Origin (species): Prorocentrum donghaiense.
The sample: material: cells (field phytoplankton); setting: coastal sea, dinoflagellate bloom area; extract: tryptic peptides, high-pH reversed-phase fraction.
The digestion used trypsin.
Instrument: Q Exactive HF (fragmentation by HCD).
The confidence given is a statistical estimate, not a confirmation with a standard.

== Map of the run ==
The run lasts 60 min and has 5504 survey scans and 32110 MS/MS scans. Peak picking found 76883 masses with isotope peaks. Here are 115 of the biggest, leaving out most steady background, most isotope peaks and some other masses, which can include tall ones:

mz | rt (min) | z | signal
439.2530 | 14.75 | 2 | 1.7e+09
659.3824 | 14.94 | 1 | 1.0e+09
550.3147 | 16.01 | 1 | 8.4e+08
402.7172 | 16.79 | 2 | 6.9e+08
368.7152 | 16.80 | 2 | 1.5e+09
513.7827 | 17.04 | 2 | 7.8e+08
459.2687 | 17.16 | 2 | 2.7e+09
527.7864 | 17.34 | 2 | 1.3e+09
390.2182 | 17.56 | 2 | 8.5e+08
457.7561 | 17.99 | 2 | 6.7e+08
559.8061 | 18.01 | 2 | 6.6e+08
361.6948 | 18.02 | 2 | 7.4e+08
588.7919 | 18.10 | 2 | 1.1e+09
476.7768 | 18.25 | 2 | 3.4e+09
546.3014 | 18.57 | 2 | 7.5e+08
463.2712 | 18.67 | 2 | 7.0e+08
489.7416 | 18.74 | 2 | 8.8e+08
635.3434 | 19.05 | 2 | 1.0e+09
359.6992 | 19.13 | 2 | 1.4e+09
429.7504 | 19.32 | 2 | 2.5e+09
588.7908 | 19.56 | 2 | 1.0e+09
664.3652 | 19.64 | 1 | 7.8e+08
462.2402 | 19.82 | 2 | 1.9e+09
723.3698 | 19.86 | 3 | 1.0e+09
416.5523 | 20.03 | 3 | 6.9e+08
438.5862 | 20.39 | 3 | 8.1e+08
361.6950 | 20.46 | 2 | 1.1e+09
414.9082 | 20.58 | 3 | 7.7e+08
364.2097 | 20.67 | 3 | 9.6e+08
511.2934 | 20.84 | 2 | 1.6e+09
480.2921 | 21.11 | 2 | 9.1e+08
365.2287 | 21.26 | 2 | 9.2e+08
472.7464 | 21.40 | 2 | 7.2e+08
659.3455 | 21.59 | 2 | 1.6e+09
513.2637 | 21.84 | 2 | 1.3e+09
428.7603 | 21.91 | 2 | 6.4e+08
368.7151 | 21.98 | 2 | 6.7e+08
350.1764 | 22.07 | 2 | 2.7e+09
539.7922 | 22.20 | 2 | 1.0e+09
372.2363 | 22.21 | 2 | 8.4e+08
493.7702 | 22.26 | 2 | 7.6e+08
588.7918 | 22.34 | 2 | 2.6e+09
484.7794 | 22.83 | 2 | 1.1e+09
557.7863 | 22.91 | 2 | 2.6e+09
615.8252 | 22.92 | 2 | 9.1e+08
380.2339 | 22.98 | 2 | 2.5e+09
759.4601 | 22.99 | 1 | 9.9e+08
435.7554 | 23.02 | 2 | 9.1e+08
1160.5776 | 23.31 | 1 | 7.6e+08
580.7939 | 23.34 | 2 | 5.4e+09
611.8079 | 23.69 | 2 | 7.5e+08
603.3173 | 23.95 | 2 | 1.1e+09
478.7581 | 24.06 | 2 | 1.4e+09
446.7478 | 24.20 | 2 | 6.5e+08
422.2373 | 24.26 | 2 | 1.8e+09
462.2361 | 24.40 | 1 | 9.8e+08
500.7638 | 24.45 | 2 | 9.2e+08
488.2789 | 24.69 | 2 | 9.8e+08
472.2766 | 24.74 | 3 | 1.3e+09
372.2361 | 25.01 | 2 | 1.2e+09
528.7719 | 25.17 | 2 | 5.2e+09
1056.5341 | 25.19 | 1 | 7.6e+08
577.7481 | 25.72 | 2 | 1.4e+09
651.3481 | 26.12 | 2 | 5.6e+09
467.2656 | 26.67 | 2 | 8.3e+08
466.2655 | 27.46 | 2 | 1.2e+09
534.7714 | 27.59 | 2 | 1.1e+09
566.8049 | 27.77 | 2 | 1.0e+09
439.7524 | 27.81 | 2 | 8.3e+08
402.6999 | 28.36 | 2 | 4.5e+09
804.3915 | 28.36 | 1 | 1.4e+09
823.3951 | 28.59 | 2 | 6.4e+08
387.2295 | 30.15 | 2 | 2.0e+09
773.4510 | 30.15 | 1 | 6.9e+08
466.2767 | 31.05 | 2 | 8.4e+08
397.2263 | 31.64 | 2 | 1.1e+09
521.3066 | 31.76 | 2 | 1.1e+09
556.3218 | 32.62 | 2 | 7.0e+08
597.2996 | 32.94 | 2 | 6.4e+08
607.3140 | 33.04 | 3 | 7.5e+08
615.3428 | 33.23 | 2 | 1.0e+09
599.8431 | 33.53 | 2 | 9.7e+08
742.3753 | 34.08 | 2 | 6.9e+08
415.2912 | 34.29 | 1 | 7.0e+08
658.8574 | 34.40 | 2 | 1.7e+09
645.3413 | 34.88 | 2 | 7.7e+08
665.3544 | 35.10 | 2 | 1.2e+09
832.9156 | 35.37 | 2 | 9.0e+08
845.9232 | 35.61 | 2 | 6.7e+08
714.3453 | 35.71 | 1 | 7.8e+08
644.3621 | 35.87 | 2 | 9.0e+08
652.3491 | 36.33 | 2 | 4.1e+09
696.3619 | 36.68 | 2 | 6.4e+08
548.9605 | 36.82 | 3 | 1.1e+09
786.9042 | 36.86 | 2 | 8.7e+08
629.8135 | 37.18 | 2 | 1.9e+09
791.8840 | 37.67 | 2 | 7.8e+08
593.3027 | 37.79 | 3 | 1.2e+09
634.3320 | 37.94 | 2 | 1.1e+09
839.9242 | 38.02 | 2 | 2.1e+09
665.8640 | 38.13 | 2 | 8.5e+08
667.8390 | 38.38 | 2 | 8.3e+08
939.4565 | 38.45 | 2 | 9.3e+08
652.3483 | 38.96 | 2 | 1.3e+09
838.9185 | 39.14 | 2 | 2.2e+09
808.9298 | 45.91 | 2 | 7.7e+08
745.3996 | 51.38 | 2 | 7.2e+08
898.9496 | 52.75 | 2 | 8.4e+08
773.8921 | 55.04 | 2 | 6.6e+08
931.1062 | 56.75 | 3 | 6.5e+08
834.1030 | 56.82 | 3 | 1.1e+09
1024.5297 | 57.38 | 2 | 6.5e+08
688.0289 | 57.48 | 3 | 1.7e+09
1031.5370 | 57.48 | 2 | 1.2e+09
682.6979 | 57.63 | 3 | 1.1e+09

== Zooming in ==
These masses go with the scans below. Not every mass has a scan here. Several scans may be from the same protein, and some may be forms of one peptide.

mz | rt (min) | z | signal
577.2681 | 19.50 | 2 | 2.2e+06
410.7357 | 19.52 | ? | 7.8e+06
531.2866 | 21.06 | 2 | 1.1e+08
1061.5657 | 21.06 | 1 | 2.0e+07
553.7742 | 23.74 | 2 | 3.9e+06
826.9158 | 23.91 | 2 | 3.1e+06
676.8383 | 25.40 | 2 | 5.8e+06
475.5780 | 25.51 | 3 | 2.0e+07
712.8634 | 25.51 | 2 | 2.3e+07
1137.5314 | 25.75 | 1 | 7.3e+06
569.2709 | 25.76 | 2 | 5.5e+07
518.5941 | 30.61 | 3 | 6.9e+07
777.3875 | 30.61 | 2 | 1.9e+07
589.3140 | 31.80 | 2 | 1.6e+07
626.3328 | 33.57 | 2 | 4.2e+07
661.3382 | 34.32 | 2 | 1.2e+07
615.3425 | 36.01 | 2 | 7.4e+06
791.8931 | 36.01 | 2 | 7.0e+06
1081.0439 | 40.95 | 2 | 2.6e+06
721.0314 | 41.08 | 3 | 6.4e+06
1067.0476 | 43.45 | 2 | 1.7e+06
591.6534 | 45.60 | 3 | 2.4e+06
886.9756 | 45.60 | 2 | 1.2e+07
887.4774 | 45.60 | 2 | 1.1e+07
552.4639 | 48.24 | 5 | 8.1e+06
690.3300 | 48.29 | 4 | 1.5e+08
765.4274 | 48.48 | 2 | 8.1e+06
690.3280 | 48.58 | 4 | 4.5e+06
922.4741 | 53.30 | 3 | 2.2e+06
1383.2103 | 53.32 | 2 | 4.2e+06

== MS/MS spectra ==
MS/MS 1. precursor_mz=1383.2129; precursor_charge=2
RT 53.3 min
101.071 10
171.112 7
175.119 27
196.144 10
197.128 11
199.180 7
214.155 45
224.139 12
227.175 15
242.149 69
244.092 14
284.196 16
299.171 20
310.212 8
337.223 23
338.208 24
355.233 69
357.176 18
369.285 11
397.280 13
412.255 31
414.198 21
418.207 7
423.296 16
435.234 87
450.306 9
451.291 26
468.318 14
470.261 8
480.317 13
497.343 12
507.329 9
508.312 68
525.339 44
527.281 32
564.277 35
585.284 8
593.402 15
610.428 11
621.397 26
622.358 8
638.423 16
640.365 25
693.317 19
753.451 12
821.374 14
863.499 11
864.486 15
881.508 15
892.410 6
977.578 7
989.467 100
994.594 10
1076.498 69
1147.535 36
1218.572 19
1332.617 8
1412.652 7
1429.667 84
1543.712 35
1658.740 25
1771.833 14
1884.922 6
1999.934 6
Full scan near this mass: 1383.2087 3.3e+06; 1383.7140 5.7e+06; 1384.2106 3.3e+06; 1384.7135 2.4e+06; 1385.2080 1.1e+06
Ion assignments: y8 989.467 | y3 435.234 | y13 1429.667 | b3 355.233 | y9 1076.498 | b2 242.149 | b5-NH3 508.312 | a2 214.155 | b5 525.339 | y10 1147.535 | y4 564.277 | y14 1543.712 | internal LGIQ 412.255 | y1 175.119 | b6-NH3 621.397 | b4-NH3 451.291 | y15 1658.740 | b3-NH3 338.208 | b3-H2O 337.223 | internal GIQD 414.198 | internal GIQ 299.171 | y5 693.317 | y11 1218.572 | internal IQD 357.176 | b6 638.423 | internal LLG 284.196 | b8-NH3 864.486 | b8 881.508 | internal IL 227.175 | y16 1771.833 | internal QD 244.092 | y6 821.374 | b4 468.318 | internal ILLG 397.280 | b2-H2O 224.139 | a5 497.343 | b8-H2O 863.499 | a6 610.428 | b9 994.594 | a1 101.071 | b5-H2O 507.329 | b4-H2O 450.306 | y12 1332.617 | internal IQDL 470.261 | y3-NH3 418.207 | internal IL-CO 199.180 | internal LG 171.112 | y13-NH3 1412.652 | y18 1999.934 | y7 892.410
Call: QILLGIQDLLDNPNAASPAQEEPYR - near certain, 99%

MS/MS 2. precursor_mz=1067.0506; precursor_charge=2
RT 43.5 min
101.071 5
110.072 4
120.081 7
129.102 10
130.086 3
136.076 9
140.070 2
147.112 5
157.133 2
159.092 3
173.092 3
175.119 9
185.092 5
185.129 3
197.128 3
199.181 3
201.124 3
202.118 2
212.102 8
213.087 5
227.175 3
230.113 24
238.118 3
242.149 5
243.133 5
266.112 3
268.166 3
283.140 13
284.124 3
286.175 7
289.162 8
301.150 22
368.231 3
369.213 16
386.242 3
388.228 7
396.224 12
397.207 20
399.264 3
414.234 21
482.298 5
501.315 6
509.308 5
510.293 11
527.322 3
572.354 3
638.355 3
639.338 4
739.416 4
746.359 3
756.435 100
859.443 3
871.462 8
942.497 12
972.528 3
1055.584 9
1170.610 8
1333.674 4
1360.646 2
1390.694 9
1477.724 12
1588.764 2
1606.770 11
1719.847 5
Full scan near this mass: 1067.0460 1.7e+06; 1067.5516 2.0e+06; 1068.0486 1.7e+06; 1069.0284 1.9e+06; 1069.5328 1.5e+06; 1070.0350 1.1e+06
Ion assignments: y7 756.435 | b2 230.113 | b3 301.150 | b4 414.234 | b4-NH3 397.207 | internal PSAL 369.213 | b3-H2O 283.140 | b4-H2O 396.224 | y14 1477.724 | y9 942.497 | b5-NH3 510.293 | y15 1606.770 | y10 1055.584 | y1 175.119 | y13 1390.694 | immonium Y 136.076 | y11 1170.610 | y2 289.162 | b2-H2O 212.102 | y8 871.462 | internal TAL 286.175 | y3 388.228 | y4 501.315 | internal PS 185.092 | y16 1719.847 | a1 101.071 | b5-H2O 509.308 | internal IE 243.133 | b2-NH3 213.087 | y12 1333.674 | b6-NH3 639.338 | b5 527.322 | internal TAL-H2O 268.166 | internal TA 173.092 | internal AL 185.129 | b6-H2O 638.355 | internal LI-CO 199.181 | internal LI 227.175 | a4 386.242 | y5 572.354 | b3-NH3 284.124 | a2 202.118 | y15-H2O 1588.764 | internal AL-CO 157.133
Call: QTALIESGYDIADPSALVNR - near certain, 99%

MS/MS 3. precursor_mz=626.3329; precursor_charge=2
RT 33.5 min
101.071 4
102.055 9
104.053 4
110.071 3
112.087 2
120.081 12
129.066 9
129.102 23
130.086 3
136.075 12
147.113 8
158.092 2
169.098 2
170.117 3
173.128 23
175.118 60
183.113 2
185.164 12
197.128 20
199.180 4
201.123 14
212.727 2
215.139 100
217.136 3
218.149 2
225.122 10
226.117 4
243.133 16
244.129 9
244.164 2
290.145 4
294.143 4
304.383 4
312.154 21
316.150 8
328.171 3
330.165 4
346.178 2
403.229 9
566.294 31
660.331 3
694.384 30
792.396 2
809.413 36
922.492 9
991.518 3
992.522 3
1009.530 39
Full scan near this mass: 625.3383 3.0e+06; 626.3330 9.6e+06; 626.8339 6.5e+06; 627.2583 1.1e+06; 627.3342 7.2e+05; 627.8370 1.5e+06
Ion assignments: a2 215.139 | y1 175.118 | y8 1009.530 | y6 809.413 | y4 566.294 | y5 694.384 | internal IS-CO 173.128 | b3-H2O 312.154 | b2 243.133 | internal IS 201.123 | immonium Y 136.075 | b2-H2O 225.122 | y3 403.229 | a1 102.055 | y7 922.492 | internal DK 244.129 | internal SLD 316.150 | b3 330.165 | y2 290.145 | y8-H2O iso1 992.522 | y8-H2O 991.518 | y1-NH3 158.092 | immonium R-NH3 112.087 | internal IS-H2O 183.113
Call: EISLDKYLDR - near certain, 99%

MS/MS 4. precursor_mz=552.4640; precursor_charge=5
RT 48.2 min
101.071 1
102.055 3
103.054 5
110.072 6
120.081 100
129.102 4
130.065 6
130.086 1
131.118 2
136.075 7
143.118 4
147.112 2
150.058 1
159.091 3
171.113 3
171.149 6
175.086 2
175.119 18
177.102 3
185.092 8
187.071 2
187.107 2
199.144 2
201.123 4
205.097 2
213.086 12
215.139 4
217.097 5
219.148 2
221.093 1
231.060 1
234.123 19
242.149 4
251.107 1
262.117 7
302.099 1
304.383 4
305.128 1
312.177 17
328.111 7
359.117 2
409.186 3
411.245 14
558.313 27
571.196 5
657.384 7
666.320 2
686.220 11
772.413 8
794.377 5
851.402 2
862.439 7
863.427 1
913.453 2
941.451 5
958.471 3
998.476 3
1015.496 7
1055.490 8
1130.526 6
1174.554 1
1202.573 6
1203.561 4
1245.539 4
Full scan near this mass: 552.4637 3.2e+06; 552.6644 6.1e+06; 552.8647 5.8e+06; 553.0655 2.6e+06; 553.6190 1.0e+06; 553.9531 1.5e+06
Ion assignments: none made
Call: no peptide assigned

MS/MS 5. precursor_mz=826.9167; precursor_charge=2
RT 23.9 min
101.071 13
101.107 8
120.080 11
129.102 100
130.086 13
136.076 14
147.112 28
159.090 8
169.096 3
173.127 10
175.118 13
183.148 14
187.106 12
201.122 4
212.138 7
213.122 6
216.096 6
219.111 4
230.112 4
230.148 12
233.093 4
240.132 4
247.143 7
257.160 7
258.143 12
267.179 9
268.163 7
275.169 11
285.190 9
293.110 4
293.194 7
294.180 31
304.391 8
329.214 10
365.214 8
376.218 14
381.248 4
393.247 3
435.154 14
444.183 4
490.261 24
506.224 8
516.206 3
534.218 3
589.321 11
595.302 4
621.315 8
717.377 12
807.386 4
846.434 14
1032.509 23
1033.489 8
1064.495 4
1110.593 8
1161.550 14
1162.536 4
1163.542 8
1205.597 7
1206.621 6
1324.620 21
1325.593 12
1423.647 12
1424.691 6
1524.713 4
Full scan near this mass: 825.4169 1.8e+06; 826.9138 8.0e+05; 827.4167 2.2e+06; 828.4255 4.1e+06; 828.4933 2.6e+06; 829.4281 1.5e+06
Ion assignments: y1-H2O 129.102 | y1 147.112 | y4 490.261 | y8 1032.509 | y10 1324.620 | immonium Y 136.076 | y9 1161.550 | y7 846.434 | y3 376.218 | immonium Q 101.071 | y1-NH3 130.086 | y2-NH3 258.143 | b2 230.148 | y6 717.377 | y11 1423.647 | y5 589.321 | y2 275.169 | b3 329.214 | b9 1163.542 | a1 101.107 | b5 621.315 | immonium W 159.090 | y2-H2O 257.160 | b2-H2O 212.138 | b2-NH3 213.122 | b6 807.386 | b8 1064.495 | y12 1524.713 | internal WEQ 444.183
Call: KTVYEWEQVNTQK - near certain, 99%

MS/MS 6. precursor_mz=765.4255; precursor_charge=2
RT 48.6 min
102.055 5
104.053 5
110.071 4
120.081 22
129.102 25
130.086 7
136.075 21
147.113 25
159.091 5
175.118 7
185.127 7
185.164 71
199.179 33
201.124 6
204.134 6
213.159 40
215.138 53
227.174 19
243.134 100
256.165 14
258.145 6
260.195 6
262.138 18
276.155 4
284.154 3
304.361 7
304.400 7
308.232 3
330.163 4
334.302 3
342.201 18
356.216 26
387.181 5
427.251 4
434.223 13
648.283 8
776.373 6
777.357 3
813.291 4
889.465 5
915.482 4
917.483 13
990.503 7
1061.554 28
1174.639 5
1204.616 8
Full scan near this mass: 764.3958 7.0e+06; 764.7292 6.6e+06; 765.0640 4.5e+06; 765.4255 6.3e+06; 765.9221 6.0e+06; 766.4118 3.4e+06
Ion assignments: none made
Call: not identified

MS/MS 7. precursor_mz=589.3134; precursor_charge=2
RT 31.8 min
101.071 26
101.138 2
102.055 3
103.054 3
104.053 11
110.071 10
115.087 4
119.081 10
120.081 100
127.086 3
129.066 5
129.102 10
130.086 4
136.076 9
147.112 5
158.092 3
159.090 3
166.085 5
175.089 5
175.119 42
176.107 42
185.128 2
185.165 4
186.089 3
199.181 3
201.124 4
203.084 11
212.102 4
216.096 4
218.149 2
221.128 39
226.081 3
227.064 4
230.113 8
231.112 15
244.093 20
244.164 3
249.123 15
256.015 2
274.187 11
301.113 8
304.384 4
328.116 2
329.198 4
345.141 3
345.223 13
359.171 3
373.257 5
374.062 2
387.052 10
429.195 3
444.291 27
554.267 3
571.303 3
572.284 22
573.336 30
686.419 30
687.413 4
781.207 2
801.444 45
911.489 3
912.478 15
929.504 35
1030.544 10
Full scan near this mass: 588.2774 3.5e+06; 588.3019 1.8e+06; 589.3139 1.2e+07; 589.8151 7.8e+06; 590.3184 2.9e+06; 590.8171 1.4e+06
Ion assignments: immonium F 120.081 | y7 801.444 | y1 175.119 | a2 221.128 | y8 929.504 | y6 686.419 | y5 573.336 | y4 444.291 | immonium Q 101.071 | internal QD 244.093 | b2-H2O 231.112 | y8-NH3 912.478 | b2 249.123 | y2 274.187 | y9 1030.544 | internal TQ 230.113 | y3 373.257 | internal TQ-H2O 212.102 | internal QD-CO 216.096 | y1-NH3 158.092 | internal TQD 345.141 | immonium E 102.055 | internal DLEA 429.195 | y8-H2O 911.489 | b3-H2O 359.171
Call: FTQDLEAVVR - near certain, 99%

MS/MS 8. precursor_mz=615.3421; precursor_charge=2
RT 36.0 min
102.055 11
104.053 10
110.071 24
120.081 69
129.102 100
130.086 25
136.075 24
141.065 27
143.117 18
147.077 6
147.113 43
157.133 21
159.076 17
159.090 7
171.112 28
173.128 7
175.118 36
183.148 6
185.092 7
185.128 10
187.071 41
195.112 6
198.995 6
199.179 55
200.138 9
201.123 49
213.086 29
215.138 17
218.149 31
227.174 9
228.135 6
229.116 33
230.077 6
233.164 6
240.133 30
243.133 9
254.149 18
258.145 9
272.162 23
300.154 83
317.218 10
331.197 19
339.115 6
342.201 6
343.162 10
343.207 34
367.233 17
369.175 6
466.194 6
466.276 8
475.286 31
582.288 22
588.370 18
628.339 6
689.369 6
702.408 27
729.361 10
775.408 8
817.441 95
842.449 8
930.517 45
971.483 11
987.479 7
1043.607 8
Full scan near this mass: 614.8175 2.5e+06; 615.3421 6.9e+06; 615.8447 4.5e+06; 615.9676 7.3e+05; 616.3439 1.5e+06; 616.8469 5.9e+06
Ion assignments: y1-H2O 129.102 | y8 817.441 | b3 300.154 | y2-NH3 201.123 | y9 930.517 | y1 147.113 | b2 187.071 | y5 475.286 | y2 218.149 | internal GTV-H2O 240.133 | y7 702.408 | y1-NH3 130.086 | a3 272.162 | y6 588.370 | a2 159.076 | y3 317.218 | internal IN[Deamidated]N 343.162 | internal GTV 258.145 | y2-H2O 200.138 | y10 1043.607 | internal DLI 342.201
Call: ADLIN[Deamidated]NLGTVAK - very likely, 95%; ADLINN[Deamidated]LGTVAK - long shot, 5%

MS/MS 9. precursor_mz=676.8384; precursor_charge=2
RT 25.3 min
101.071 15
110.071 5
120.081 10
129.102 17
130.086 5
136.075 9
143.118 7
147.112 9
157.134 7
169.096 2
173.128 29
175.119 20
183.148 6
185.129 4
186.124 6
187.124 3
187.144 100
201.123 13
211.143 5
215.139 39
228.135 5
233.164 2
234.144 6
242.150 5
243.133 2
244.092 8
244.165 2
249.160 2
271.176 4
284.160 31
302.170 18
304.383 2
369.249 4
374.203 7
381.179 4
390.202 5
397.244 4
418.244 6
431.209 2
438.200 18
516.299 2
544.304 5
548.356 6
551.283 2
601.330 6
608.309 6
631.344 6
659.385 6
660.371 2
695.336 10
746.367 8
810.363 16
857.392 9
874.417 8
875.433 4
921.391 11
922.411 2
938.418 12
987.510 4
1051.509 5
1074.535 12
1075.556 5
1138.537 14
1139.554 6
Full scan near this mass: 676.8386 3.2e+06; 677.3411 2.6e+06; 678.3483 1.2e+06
Ion assignments: none made
Call: unassigned

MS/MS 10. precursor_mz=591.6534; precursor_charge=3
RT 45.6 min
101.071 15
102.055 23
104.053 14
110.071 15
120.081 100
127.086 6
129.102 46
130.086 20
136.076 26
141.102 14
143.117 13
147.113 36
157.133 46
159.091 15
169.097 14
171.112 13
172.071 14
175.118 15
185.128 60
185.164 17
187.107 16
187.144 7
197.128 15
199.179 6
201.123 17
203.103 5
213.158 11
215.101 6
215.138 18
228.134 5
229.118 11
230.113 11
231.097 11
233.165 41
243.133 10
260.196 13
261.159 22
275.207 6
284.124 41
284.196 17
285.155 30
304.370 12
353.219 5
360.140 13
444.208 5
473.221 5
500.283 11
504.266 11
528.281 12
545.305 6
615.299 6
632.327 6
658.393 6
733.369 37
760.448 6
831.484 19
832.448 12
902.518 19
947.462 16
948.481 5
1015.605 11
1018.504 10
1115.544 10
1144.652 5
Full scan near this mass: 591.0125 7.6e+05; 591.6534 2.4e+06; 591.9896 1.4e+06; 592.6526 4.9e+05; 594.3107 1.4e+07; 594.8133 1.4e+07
Ion assignments: immonium F 120.081 | y1-H2O 129.102 | a2 233.165 | internal PAD 284.124 | y6 733.369 | y1 147.113 | internal IGN 285.155 | immonium E 102.055 | b2 261.159 | y1-NH3 130.086 | y8 947.462 | immonium Q 101.071 | y2 260.196 | y7 832.448 | b5-NH3 528.281 | y4 504.266 | y9 1018.504 | y10 1115.544 | b6 658.393 | y5 632.327 | b5 545.305 | y5-NH3 615.299 | internal DVTQ 444.208
Call: LFIGNLPADVTQDELK - near certain, 99%

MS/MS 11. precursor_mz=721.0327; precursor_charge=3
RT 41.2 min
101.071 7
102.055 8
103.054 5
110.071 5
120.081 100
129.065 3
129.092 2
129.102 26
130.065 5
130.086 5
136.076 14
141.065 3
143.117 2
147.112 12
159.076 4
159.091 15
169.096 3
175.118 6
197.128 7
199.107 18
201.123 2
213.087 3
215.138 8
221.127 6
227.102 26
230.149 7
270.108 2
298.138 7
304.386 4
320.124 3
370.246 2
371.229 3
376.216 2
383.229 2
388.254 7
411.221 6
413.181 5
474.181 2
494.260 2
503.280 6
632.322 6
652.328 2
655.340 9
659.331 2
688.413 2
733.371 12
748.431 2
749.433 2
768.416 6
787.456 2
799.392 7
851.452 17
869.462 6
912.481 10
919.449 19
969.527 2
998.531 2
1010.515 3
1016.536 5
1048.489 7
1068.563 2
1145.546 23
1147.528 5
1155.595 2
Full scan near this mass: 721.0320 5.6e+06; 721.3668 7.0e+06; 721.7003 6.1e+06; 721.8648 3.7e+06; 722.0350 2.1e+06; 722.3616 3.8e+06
Ion assignments: immonium F 120.081 | internal PE 227.102 | y1-H2O 129.102 | y9 1145.546 | y7 919.449 | internal PE-CO 199.107 | b9-H2O 851.452 | immonium W 159.091 | y6 733.371 | y1 147.112 | b7 655.340 | internal IT 215.138 | immonium E 102.055 | a2 101.071 | internal IT-H2O 197.128 | y8 1048.489 | internal PAE 298.138 | internal TK 230.149 | y3 388.254 | b8 768.416 | y5 632.322 | y4 503.280 | b9 869.462 | internal PAEI 411.221 | y1-NH3 130.086 | b10 1016.536 | internal PEW 413.181 | internal PA 169.096 | y3-NH3 371.229 | b2 129.065 | y3-H2O 370.246 | b10-H2O 998.531 | internal TEDQ 474.181
Call: GATKPAEITFPEWTEDQLK - near certain, 99%

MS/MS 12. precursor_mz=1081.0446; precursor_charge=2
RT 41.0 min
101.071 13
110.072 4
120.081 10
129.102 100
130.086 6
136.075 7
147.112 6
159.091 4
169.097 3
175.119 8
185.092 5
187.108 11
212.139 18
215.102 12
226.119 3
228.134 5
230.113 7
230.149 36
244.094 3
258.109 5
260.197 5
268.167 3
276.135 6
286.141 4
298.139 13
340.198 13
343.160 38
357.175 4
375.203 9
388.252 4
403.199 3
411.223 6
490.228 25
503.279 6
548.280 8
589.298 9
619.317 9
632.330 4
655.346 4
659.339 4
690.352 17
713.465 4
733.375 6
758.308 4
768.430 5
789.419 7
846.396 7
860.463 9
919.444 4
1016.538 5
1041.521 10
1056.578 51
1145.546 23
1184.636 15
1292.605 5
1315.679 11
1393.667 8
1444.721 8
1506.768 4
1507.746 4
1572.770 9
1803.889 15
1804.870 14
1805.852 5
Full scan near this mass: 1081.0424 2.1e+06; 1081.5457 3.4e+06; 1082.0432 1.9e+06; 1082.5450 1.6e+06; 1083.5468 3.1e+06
The same neutral mass as scan 11, at another charge and at about the same time. Shared peaks include scan 11's b10, y1, y3, y4, y5, y6, y7 and y9.
Ion assignments: y1-H2O 129.102 | y9 1145.546 | y15 1803.889 | b4-H2O 340.198 | a2 101.071 | internal PAE 298.139 | immonium F 120.081 | y11 1393.667 | b3 230.113 | y6 733.375 | internal PAEI 411.223 | y1 147.112 | y4 503.279 | y1-NH3 130.086 | y10 1292.605 | b10 1016.538 | b8 768.430 | y2 260.197 | y5 632.330 | y7 919.444 | immonium W 159.091 | internal DQL 357.175 | internal PAEITF 659.339 | y3 388.252 | y12 1506.768 | b7 655.346
Call: GATKPAEITFPEWTEDQLK - near certain, 99%

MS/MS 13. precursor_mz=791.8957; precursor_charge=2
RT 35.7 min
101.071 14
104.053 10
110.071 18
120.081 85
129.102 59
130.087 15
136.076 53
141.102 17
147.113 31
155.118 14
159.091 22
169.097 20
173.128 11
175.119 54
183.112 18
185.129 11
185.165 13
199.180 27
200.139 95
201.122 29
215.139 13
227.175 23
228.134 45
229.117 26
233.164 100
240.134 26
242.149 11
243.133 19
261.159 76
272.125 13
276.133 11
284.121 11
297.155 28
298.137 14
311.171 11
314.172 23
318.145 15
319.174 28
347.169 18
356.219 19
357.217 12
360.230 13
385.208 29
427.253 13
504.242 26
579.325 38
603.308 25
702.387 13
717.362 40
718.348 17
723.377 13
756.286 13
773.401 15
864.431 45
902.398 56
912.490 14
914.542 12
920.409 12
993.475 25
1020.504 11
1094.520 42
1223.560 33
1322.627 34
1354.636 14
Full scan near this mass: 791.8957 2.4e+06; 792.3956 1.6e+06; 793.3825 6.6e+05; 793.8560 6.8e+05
Ion assignments: a2 233.164 | immonium F 120.081 | b2 261.159 | y1 175.119 | y8 864.431 | y10 1094.520 | y7 717.362 | y12 1322.627 | y11 1223.560 | y3 319.174 | y9 993.475 | immonium Q 101.071 | b3 360.230
Call: FIVETEFGQNVGSR - near certain, 99%

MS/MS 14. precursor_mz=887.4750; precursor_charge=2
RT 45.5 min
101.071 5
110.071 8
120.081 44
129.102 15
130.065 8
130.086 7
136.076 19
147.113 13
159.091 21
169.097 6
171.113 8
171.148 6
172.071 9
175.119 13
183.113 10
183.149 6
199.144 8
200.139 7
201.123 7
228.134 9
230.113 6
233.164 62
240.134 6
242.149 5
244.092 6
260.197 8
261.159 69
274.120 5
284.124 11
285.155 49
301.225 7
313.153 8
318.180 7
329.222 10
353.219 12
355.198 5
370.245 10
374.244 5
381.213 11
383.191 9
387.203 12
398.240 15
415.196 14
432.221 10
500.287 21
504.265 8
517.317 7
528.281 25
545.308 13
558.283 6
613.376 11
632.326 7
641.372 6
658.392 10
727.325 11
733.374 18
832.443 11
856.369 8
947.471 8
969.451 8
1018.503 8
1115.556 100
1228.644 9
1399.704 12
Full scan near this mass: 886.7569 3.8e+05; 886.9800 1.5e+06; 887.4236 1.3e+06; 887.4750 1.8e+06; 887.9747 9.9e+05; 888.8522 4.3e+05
Ion assignments: y10 1115.556 | b2 261.159 | a2 233.164 | internal IGN 285.155 | immonium F 120.081 | b5-NH3 528.281 | y6 733.374 | y1-H2O 129.102 | internal IGNL 398.240 | b5 545.308 | y1 147.113 | y13 1399.704 | y7 832.443 | internal PAD 284.124 | internal VT-H2O 183.113 | b6 658.392 | internal FIGN 432.221 | internal GN 172.071 | internal NL 228.134 | internal PADV 383.191 | y11 1228.644 | y4 504.265 | y2 260.197 | y8 947.471 | internal IG 171.113 | y9 1018.503 | internal FIG 318.180 | internal VT 201.123 | y5 632.326 | a5 517.317 | internal NL-CO 200.139 | y1-NH3 130.086 | internal PA 169.097 | internal QD 244.092 | y10++ 558.283 | internal TQ 230.113 | immonium Q 101.071 | b3 374.244
Call: LFIGNLPADVTQDELK at M+1 - near certain, 99%

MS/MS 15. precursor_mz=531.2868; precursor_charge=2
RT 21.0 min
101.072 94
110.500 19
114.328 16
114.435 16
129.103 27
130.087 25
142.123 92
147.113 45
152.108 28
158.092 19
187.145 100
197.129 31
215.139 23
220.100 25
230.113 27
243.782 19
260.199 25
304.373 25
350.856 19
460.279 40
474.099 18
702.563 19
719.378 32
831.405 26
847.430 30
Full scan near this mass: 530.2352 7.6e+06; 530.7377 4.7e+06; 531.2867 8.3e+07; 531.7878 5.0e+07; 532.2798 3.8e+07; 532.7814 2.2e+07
Ion assignments: a2 187.145 | immonium Q 101.072 | y1 147.113 | y4 460.279 | y6 719.378 | b2-H2O 197.129 | y7 847.430 | y1-H2O 129.103 | internal TQ 230.113 | y1-NH3 130.087 | y2 260.199 | b2 215.139
Call: LTQMQAEIK - near certain, 99%

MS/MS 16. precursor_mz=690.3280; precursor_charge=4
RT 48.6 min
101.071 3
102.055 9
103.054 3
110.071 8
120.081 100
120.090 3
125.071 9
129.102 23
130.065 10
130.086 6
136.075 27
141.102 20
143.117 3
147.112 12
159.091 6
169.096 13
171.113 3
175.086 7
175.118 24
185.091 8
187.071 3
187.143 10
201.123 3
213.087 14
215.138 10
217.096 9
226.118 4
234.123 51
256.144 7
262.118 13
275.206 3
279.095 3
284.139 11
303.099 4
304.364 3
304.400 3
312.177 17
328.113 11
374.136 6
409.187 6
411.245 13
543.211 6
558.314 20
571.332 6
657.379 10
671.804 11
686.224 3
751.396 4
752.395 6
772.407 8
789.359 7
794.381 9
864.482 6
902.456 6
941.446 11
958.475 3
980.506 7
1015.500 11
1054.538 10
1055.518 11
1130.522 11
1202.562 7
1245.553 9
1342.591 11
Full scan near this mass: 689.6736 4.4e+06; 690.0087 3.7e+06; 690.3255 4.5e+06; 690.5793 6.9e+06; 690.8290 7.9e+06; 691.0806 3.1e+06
Ion assignments: none made
Call: not identified

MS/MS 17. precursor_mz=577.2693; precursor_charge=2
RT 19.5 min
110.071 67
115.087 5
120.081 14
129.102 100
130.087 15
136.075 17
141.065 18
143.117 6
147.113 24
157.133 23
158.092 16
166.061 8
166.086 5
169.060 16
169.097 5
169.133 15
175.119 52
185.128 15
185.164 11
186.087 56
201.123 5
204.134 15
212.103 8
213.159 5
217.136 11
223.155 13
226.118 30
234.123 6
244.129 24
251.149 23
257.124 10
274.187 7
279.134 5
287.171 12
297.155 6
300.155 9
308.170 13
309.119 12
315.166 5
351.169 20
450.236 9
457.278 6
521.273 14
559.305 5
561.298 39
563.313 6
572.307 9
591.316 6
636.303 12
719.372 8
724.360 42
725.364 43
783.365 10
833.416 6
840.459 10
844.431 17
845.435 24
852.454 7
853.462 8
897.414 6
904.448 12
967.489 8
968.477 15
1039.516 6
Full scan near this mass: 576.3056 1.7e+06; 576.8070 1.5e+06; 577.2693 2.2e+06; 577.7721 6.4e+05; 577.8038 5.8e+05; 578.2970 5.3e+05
Ion assignments: y1-H2O 129.102 | b2 186.087 | y1 147.113 | y3 351.169 | a2 158.092 | b2-NH3 169.060 | y1-NH3 130.087 | y2 204.134 | immonium F 120.081 | y5 521.273 | y6 636.303 | y9-CH4SO 904.448 | y3-CH4SO 287.171 | b3 257.124 | y7 783.365 | y4 450.236 | y7-CH4SO 719.372 | y5-CH4SO 457.278 | y8 897.414 | y8-CH4SO 833.416
Call: ANANFDAVM[Oxidation]GK - near certain, 99%

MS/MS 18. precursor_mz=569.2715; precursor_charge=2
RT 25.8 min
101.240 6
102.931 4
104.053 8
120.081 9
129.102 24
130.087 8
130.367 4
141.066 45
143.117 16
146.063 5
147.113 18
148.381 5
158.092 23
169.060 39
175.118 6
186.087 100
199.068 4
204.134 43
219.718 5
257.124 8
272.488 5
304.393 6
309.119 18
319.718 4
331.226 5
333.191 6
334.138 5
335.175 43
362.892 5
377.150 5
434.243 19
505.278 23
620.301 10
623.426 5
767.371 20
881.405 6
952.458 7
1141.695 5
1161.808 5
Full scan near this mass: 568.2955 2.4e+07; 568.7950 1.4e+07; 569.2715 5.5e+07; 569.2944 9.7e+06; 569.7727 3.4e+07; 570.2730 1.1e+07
Relative to scan 17, the neutral mass is about 16.00 Da lighter. Recurring here: scan 17's b2, b3, y1 and y2. Shifted by that mass: scan 17's y3 to 335.175, y4 to 434.243, y5 to 505.278, y6 to 620.301, y7 to 767.371.
Ion assignments: b2 186.087 | y2 204.134 | y3 335.175 | b2-NH3 169.060 | y1-H2O 129.102 | y5 505.278 | a2 158.092 | y7 767.371 | y4 434.243 | y1 147.113 | y6 620.301 | immonium F 120.081 | b3 257.124 | immonium M 104.053 | y1-NH3 130.087 | y9 952.458 | y8 881.405 | internal FDA 334.138
Call: ANANFDAVMGK - near certain, 99%

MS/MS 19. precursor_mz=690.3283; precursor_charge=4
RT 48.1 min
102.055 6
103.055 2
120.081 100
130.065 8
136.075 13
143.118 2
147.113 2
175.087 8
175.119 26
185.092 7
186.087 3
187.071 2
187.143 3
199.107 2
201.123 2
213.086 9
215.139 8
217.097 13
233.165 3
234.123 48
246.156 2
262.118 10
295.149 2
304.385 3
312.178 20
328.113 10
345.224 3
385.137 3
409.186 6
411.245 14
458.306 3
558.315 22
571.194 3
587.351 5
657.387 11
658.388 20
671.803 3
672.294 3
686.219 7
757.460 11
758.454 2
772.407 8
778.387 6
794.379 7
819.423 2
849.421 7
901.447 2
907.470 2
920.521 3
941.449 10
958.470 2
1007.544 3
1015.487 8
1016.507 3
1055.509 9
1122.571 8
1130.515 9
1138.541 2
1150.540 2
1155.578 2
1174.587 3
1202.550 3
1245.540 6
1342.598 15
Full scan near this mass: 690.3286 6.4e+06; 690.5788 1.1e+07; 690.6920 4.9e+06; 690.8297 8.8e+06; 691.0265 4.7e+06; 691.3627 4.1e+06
Ion assignments: none made
Call: no peptide assigned

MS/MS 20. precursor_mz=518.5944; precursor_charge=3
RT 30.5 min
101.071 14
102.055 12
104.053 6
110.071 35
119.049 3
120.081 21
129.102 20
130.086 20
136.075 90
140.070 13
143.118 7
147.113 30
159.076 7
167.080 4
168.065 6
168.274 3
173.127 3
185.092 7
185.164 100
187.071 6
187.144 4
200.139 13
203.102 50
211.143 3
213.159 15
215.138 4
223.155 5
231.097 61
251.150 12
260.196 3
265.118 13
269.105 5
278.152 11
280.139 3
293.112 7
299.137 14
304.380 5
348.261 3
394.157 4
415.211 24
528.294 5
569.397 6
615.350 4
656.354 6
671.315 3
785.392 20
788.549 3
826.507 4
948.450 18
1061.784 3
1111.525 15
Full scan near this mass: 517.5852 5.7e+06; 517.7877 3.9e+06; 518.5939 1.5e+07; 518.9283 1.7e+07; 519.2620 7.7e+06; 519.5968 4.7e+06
Ion assignments: a2 185.164 | immonium Y 136.075 | internal TE 231.097 | internal TE-CO 203.102 | immonium H 110.071 | y1 147.113 | y3 415.211 | y1-NH3 130.086 | y1-H2O 129.102 | y6 785.392 | y7 948.450 | b2 213.159 | y8 1111.525 | immonium Q 101.071 | internal EY-CO 265.118 | internal IH 251.150 | immonium E 102.055 | y2 278.152 | internal EY 293.112 | immonium M 104.053 | y5 656.354 | internal HM 269.105 | y4 528.294 | internal IH-CO 223.155 | internal TEY 394.157 | internal IT 215.138 | internal IT-CO 187.144 | y10++ 671.315
Call: VITEYYEQIHMK - near certain, 99%

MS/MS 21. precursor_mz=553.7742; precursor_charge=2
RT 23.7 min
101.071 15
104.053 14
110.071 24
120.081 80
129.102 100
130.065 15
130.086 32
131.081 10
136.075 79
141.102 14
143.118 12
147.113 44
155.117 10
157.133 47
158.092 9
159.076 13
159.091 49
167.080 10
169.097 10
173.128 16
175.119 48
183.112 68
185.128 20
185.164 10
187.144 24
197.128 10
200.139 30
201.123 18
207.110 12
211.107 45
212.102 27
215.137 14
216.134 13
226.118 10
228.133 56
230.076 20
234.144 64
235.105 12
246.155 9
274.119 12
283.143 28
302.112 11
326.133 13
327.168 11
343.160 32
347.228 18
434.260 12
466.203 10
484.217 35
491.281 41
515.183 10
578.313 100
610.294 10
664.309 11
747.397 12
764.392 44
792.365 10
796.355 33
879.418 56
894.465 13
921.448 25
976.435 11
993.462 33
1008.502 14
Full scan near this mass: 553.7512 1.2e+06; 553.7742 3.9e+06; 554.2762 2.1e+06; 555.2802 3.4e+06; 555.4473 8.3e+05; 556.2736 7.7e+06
Ion assignments: y6 578.313 | y1-H2O 129.102 | internal SI-H2O 183.112 | y2 234.144 | b2 228.133 | y8 879.418 | immonium W 159.091 | b2-NH3 211.107 | y7 764.392 | y1 147.113 | y5 491.281 | y9 993.462 | y1-NH3 130.086 | b3 343.160 | a2 200.139 | internal ND 230.076 | internal SI 201.123 | y3 347.228 | internal SI-CO 173.128 | y2-H2O 216.134 | b3-NH3 326.133 | internal WS 274.119 | y4 434.260 | y9-NH3 976.435 | internal DW 302.112
Call: LNDWSGSISK - very likely, 90%

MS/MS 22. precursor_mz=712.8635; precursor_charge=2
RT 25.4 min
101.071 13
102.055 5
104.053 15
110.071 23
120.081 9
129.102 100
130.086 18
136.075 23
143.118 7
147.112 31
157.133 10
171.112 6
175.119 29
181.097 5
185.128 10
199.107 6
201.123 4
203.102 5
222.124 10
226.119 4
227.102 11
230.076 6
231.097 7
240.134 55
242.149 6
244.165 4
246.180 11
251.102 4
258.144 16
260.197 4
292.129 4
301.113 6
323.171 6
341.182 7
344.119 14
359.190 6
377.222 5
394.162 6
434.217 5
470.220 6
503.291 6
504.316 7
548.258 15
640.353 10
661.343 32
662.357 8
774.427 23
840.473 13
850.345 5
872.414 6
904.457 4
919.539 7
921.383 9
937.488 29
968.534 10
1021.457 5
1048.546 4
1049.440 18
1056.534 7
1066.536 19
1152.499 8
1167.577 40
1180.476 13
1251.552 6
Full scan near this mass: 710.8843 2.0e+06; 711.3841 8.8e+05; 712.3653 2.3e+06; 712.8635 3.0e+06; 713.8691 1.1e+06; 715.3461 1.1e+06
Ion assignments: b2-H2O 240.134 | y9 1167.577 | y5 661.343 | y1 175.119 | y7 937.488 | immonium Y 136.075 | y6 774.427 | y8 1066.536 | b2 258.144 | y4 548.258 | immonium M 104.053 | immonium Q 101.071 | b3-H2O 341.182 | b3 359.190 | b4-H2O 470.220 | internal TEY 394.162 | y3 434.217 | a1 102.055
Call: EKTEYILNQMR - near certain, 99%

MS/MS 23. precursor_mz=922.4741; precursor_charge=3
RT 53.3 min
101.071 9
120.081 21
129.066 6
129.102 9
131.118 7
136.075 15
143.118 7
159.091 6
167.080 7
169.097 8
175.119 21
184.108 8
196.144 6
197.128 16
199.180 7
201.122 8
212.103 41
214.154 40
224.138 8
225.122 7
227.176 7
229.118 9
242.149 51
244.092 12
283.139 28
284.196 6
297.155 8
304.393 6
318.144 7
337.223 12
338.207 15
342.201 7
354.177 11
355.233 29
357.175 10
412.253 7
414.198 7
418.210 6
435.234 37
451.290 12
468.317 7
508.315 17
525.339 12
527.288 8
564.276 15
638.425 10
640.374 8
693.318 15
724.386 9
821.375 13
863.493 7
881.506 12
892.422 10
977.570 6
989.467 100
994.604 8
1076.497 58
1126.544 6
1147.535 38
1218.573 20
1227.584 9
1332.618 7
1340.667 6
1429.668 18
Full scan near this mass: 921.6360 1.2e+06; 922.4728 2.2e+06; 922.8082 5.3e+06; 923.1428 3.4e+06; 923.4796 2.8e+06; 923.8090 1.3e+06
The same neutral mass as scan 1, at another charge and at about the same time. Recurring here: scan 1's y6, y7, y8, y9, y10, y11, y12 and y13.
Ion assignments: y8 989.467 | y9 1076.497 | b2 242.149 | internal NP 212.103 | a2 214.154 | y10 1147.535 | y3 435.234 | b3 355.233 | internal PNA 283.139 | y1 175.119 | y11 1218.573 | y13 1429.668 | b5-NH3 508.315 | y5 693.318 | b3-NH3 338.207 | immonium Y 136.075 | y4 564.276 | y6 821.375 | b5 525.339 | b4-NH3 451.290 | b8 881.506 | internal QD 244.092 | b3-H2O 337.223 | internal PNAA 354.177 | y7 892.422 | internal IQD 357.175 | b6 638.425 | a1 101.071 | internal DL 229.118 | internal PA 169.097 | internal DL-CO 201.122 | internal PAQ 297.155 | internal NP-CO 184.108 | b2-H2O 224.138 | internal IL 227.176 | y12 1332.618 | b2-NH3 225.122 | internal GIQD 414.198 | b4 468.317 | internal LGIQ 412.253 | internal IL-CO 199.180 | b8-H2O 863.493 | internal DLL 342.201 | y3-NH3 418.210 | internal LLG 284.196 | b9-NH3 977.570
Call: QILLGIQDLLDNPNAASPAQEEPYR - near certain, 99%

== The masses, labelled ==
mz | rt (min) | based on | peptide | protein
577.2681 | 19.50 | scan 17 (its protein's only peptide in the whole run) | ANANFDAVM[Oxidation]GK | fructose-bisphosphate aldolase (A0ABN9QKV9) (rests on one peptide)
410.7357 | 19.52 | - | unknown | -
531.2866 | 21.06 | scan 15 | LTQMQAEIK | PCI domain-containing protein (A0ABN9P8U8)
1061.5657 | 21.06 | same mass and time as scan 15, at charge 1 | LTQMQAEIK | PCI domain-containing protein (A0ABN9P8U8)
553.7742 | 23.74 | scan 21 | LNDWSGSISK | PCI domain-containing protein (A0ABN9P8U8)
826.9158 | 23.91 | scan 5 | KTVYEWEQVNTQK | Histidine kinase/HSP90-like ATPase domain-containing protein (A0ABN9WQ13)
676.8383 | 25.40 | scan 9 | unknown | -
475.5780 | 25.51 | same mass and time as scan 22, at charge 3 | EKTEYILNQMR | PCI domain-containing protein (A0ABN9P8U8)
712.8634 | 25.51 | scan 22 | EKTEYILNQMR | PCI domain-containing protein (A0ABN9P8U8)
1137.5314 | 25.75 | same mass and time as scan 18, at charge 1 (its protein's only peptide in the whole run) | ANANFDAVMGK | fructose-bisphosphate aldolase (A0ABN9QKV9) (rests on one peptide)
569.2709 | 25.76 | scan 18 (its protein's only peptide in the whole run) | ANANFDAVMGK | fructose-bisphosphate aldolase (A0ABN9QKV9) (rests on one peptide)
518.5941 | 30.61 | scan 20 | VITEYYEQIHMK | PCI domain-containing protein (A0ABN9P8U8)
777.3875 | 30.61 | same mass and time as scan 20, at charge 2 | VITEYYEQIHMK | PCI domain-containing protein (A0ABN9P8U8)
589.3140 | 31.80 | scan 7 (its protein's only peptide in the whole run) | FTQDLEAVVR | Methenyltetrahydrofolate cyclohydrolase (A0ABN9QVQ8) (rests on one peptide)
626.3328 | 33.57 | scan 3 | EISLDKYLDR | Histidine kinase/HSP90-like ATPase domain-containing protein (A0ABN9WQ13)
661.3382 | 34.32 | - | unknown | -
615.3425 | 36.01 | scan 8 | ADLIN[Deamidated]NLGTVAK (site uncertain) | Histidine kinase/HSP90-like ATPase domain-containing protein (A0ABN9WQ13)
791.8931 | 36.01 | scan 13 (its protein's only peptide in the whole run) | FIVETEFGQNVGSR | cellulase (A0ABN9U350) (rests on one peptide)
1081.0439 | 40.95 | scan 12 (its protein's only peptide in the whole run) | GATKPAEITFPEWTEDQLK | peptidylprolyl isomerase (A0ABN9VSE2) (rests on one peptide)
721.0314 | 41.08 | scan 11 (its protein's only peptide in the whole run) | GATKPAEITFPEWTEDQLK | peptidylprolyl isomerase (A0ABN9VSE2) (rests on one peptide)
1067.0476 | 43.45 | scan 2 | QTALIESGYDIADPSALVNR | Histidine kinase/HSP90-like ATPase domain-containing protein (A0ABN9WQ13)
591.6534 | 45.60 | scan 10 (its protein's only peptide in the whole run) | LFIGNLPADVTQDELK | RRM domain-containing protein (A0ABN9Q306) (rests on one peptide)
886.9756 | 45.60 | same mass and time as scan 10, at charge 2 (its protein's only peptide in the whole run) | LFIGNLPADVTQDELK | RRM domain-containing protein (A0ABN9Q306) (rests on one peptide)
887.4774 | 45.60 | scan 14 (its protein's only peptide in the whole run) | LFIGNLPADVTQDELK at M+1 | RRM domain-containing protein (A0ABN9Q306) (rests on one peptide)
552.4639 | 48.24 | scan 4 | unknown | -
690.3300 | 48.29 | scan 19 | unknown | -
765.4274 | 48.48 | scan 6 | unknown | -
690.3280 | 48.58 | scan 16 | unknown | -
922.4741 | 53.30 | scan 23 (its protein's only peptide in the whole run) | QILLGIQDLLDNPNAASPAQEEPYR | UBC core domain-containing protein (A0ABN9SBF3) (rests on one peptide)
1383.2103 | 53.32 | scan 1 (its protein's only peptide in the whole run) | QILLGIQDLLDNPNAASPAQEEPYR | UBC core domain-containing protein (A0ABN9SBF3) (rests on one peptide)

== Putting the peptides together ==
- Scans 2, 3, 5 and 8: 4 peptides of Histidine kinase/HSP90-like ATPase domain-containing protein (PCOR1329_LOCUS69504, A0ABN9WQ13, Prorocentrum cordatum). These scans cover residues 133-144, 300-312, 526-535 and 732-751 of its 800 residues.
- Scans 15, 20, 21 and 22: 4 peptides of PCI domain-containing protein (PCOR1329_LOCUS824, A0ABN9P8U8, Prorocentrum cordatum). These scans cover residues 111-119, 147-157, 325-336 and 385-394 of its 423 residues.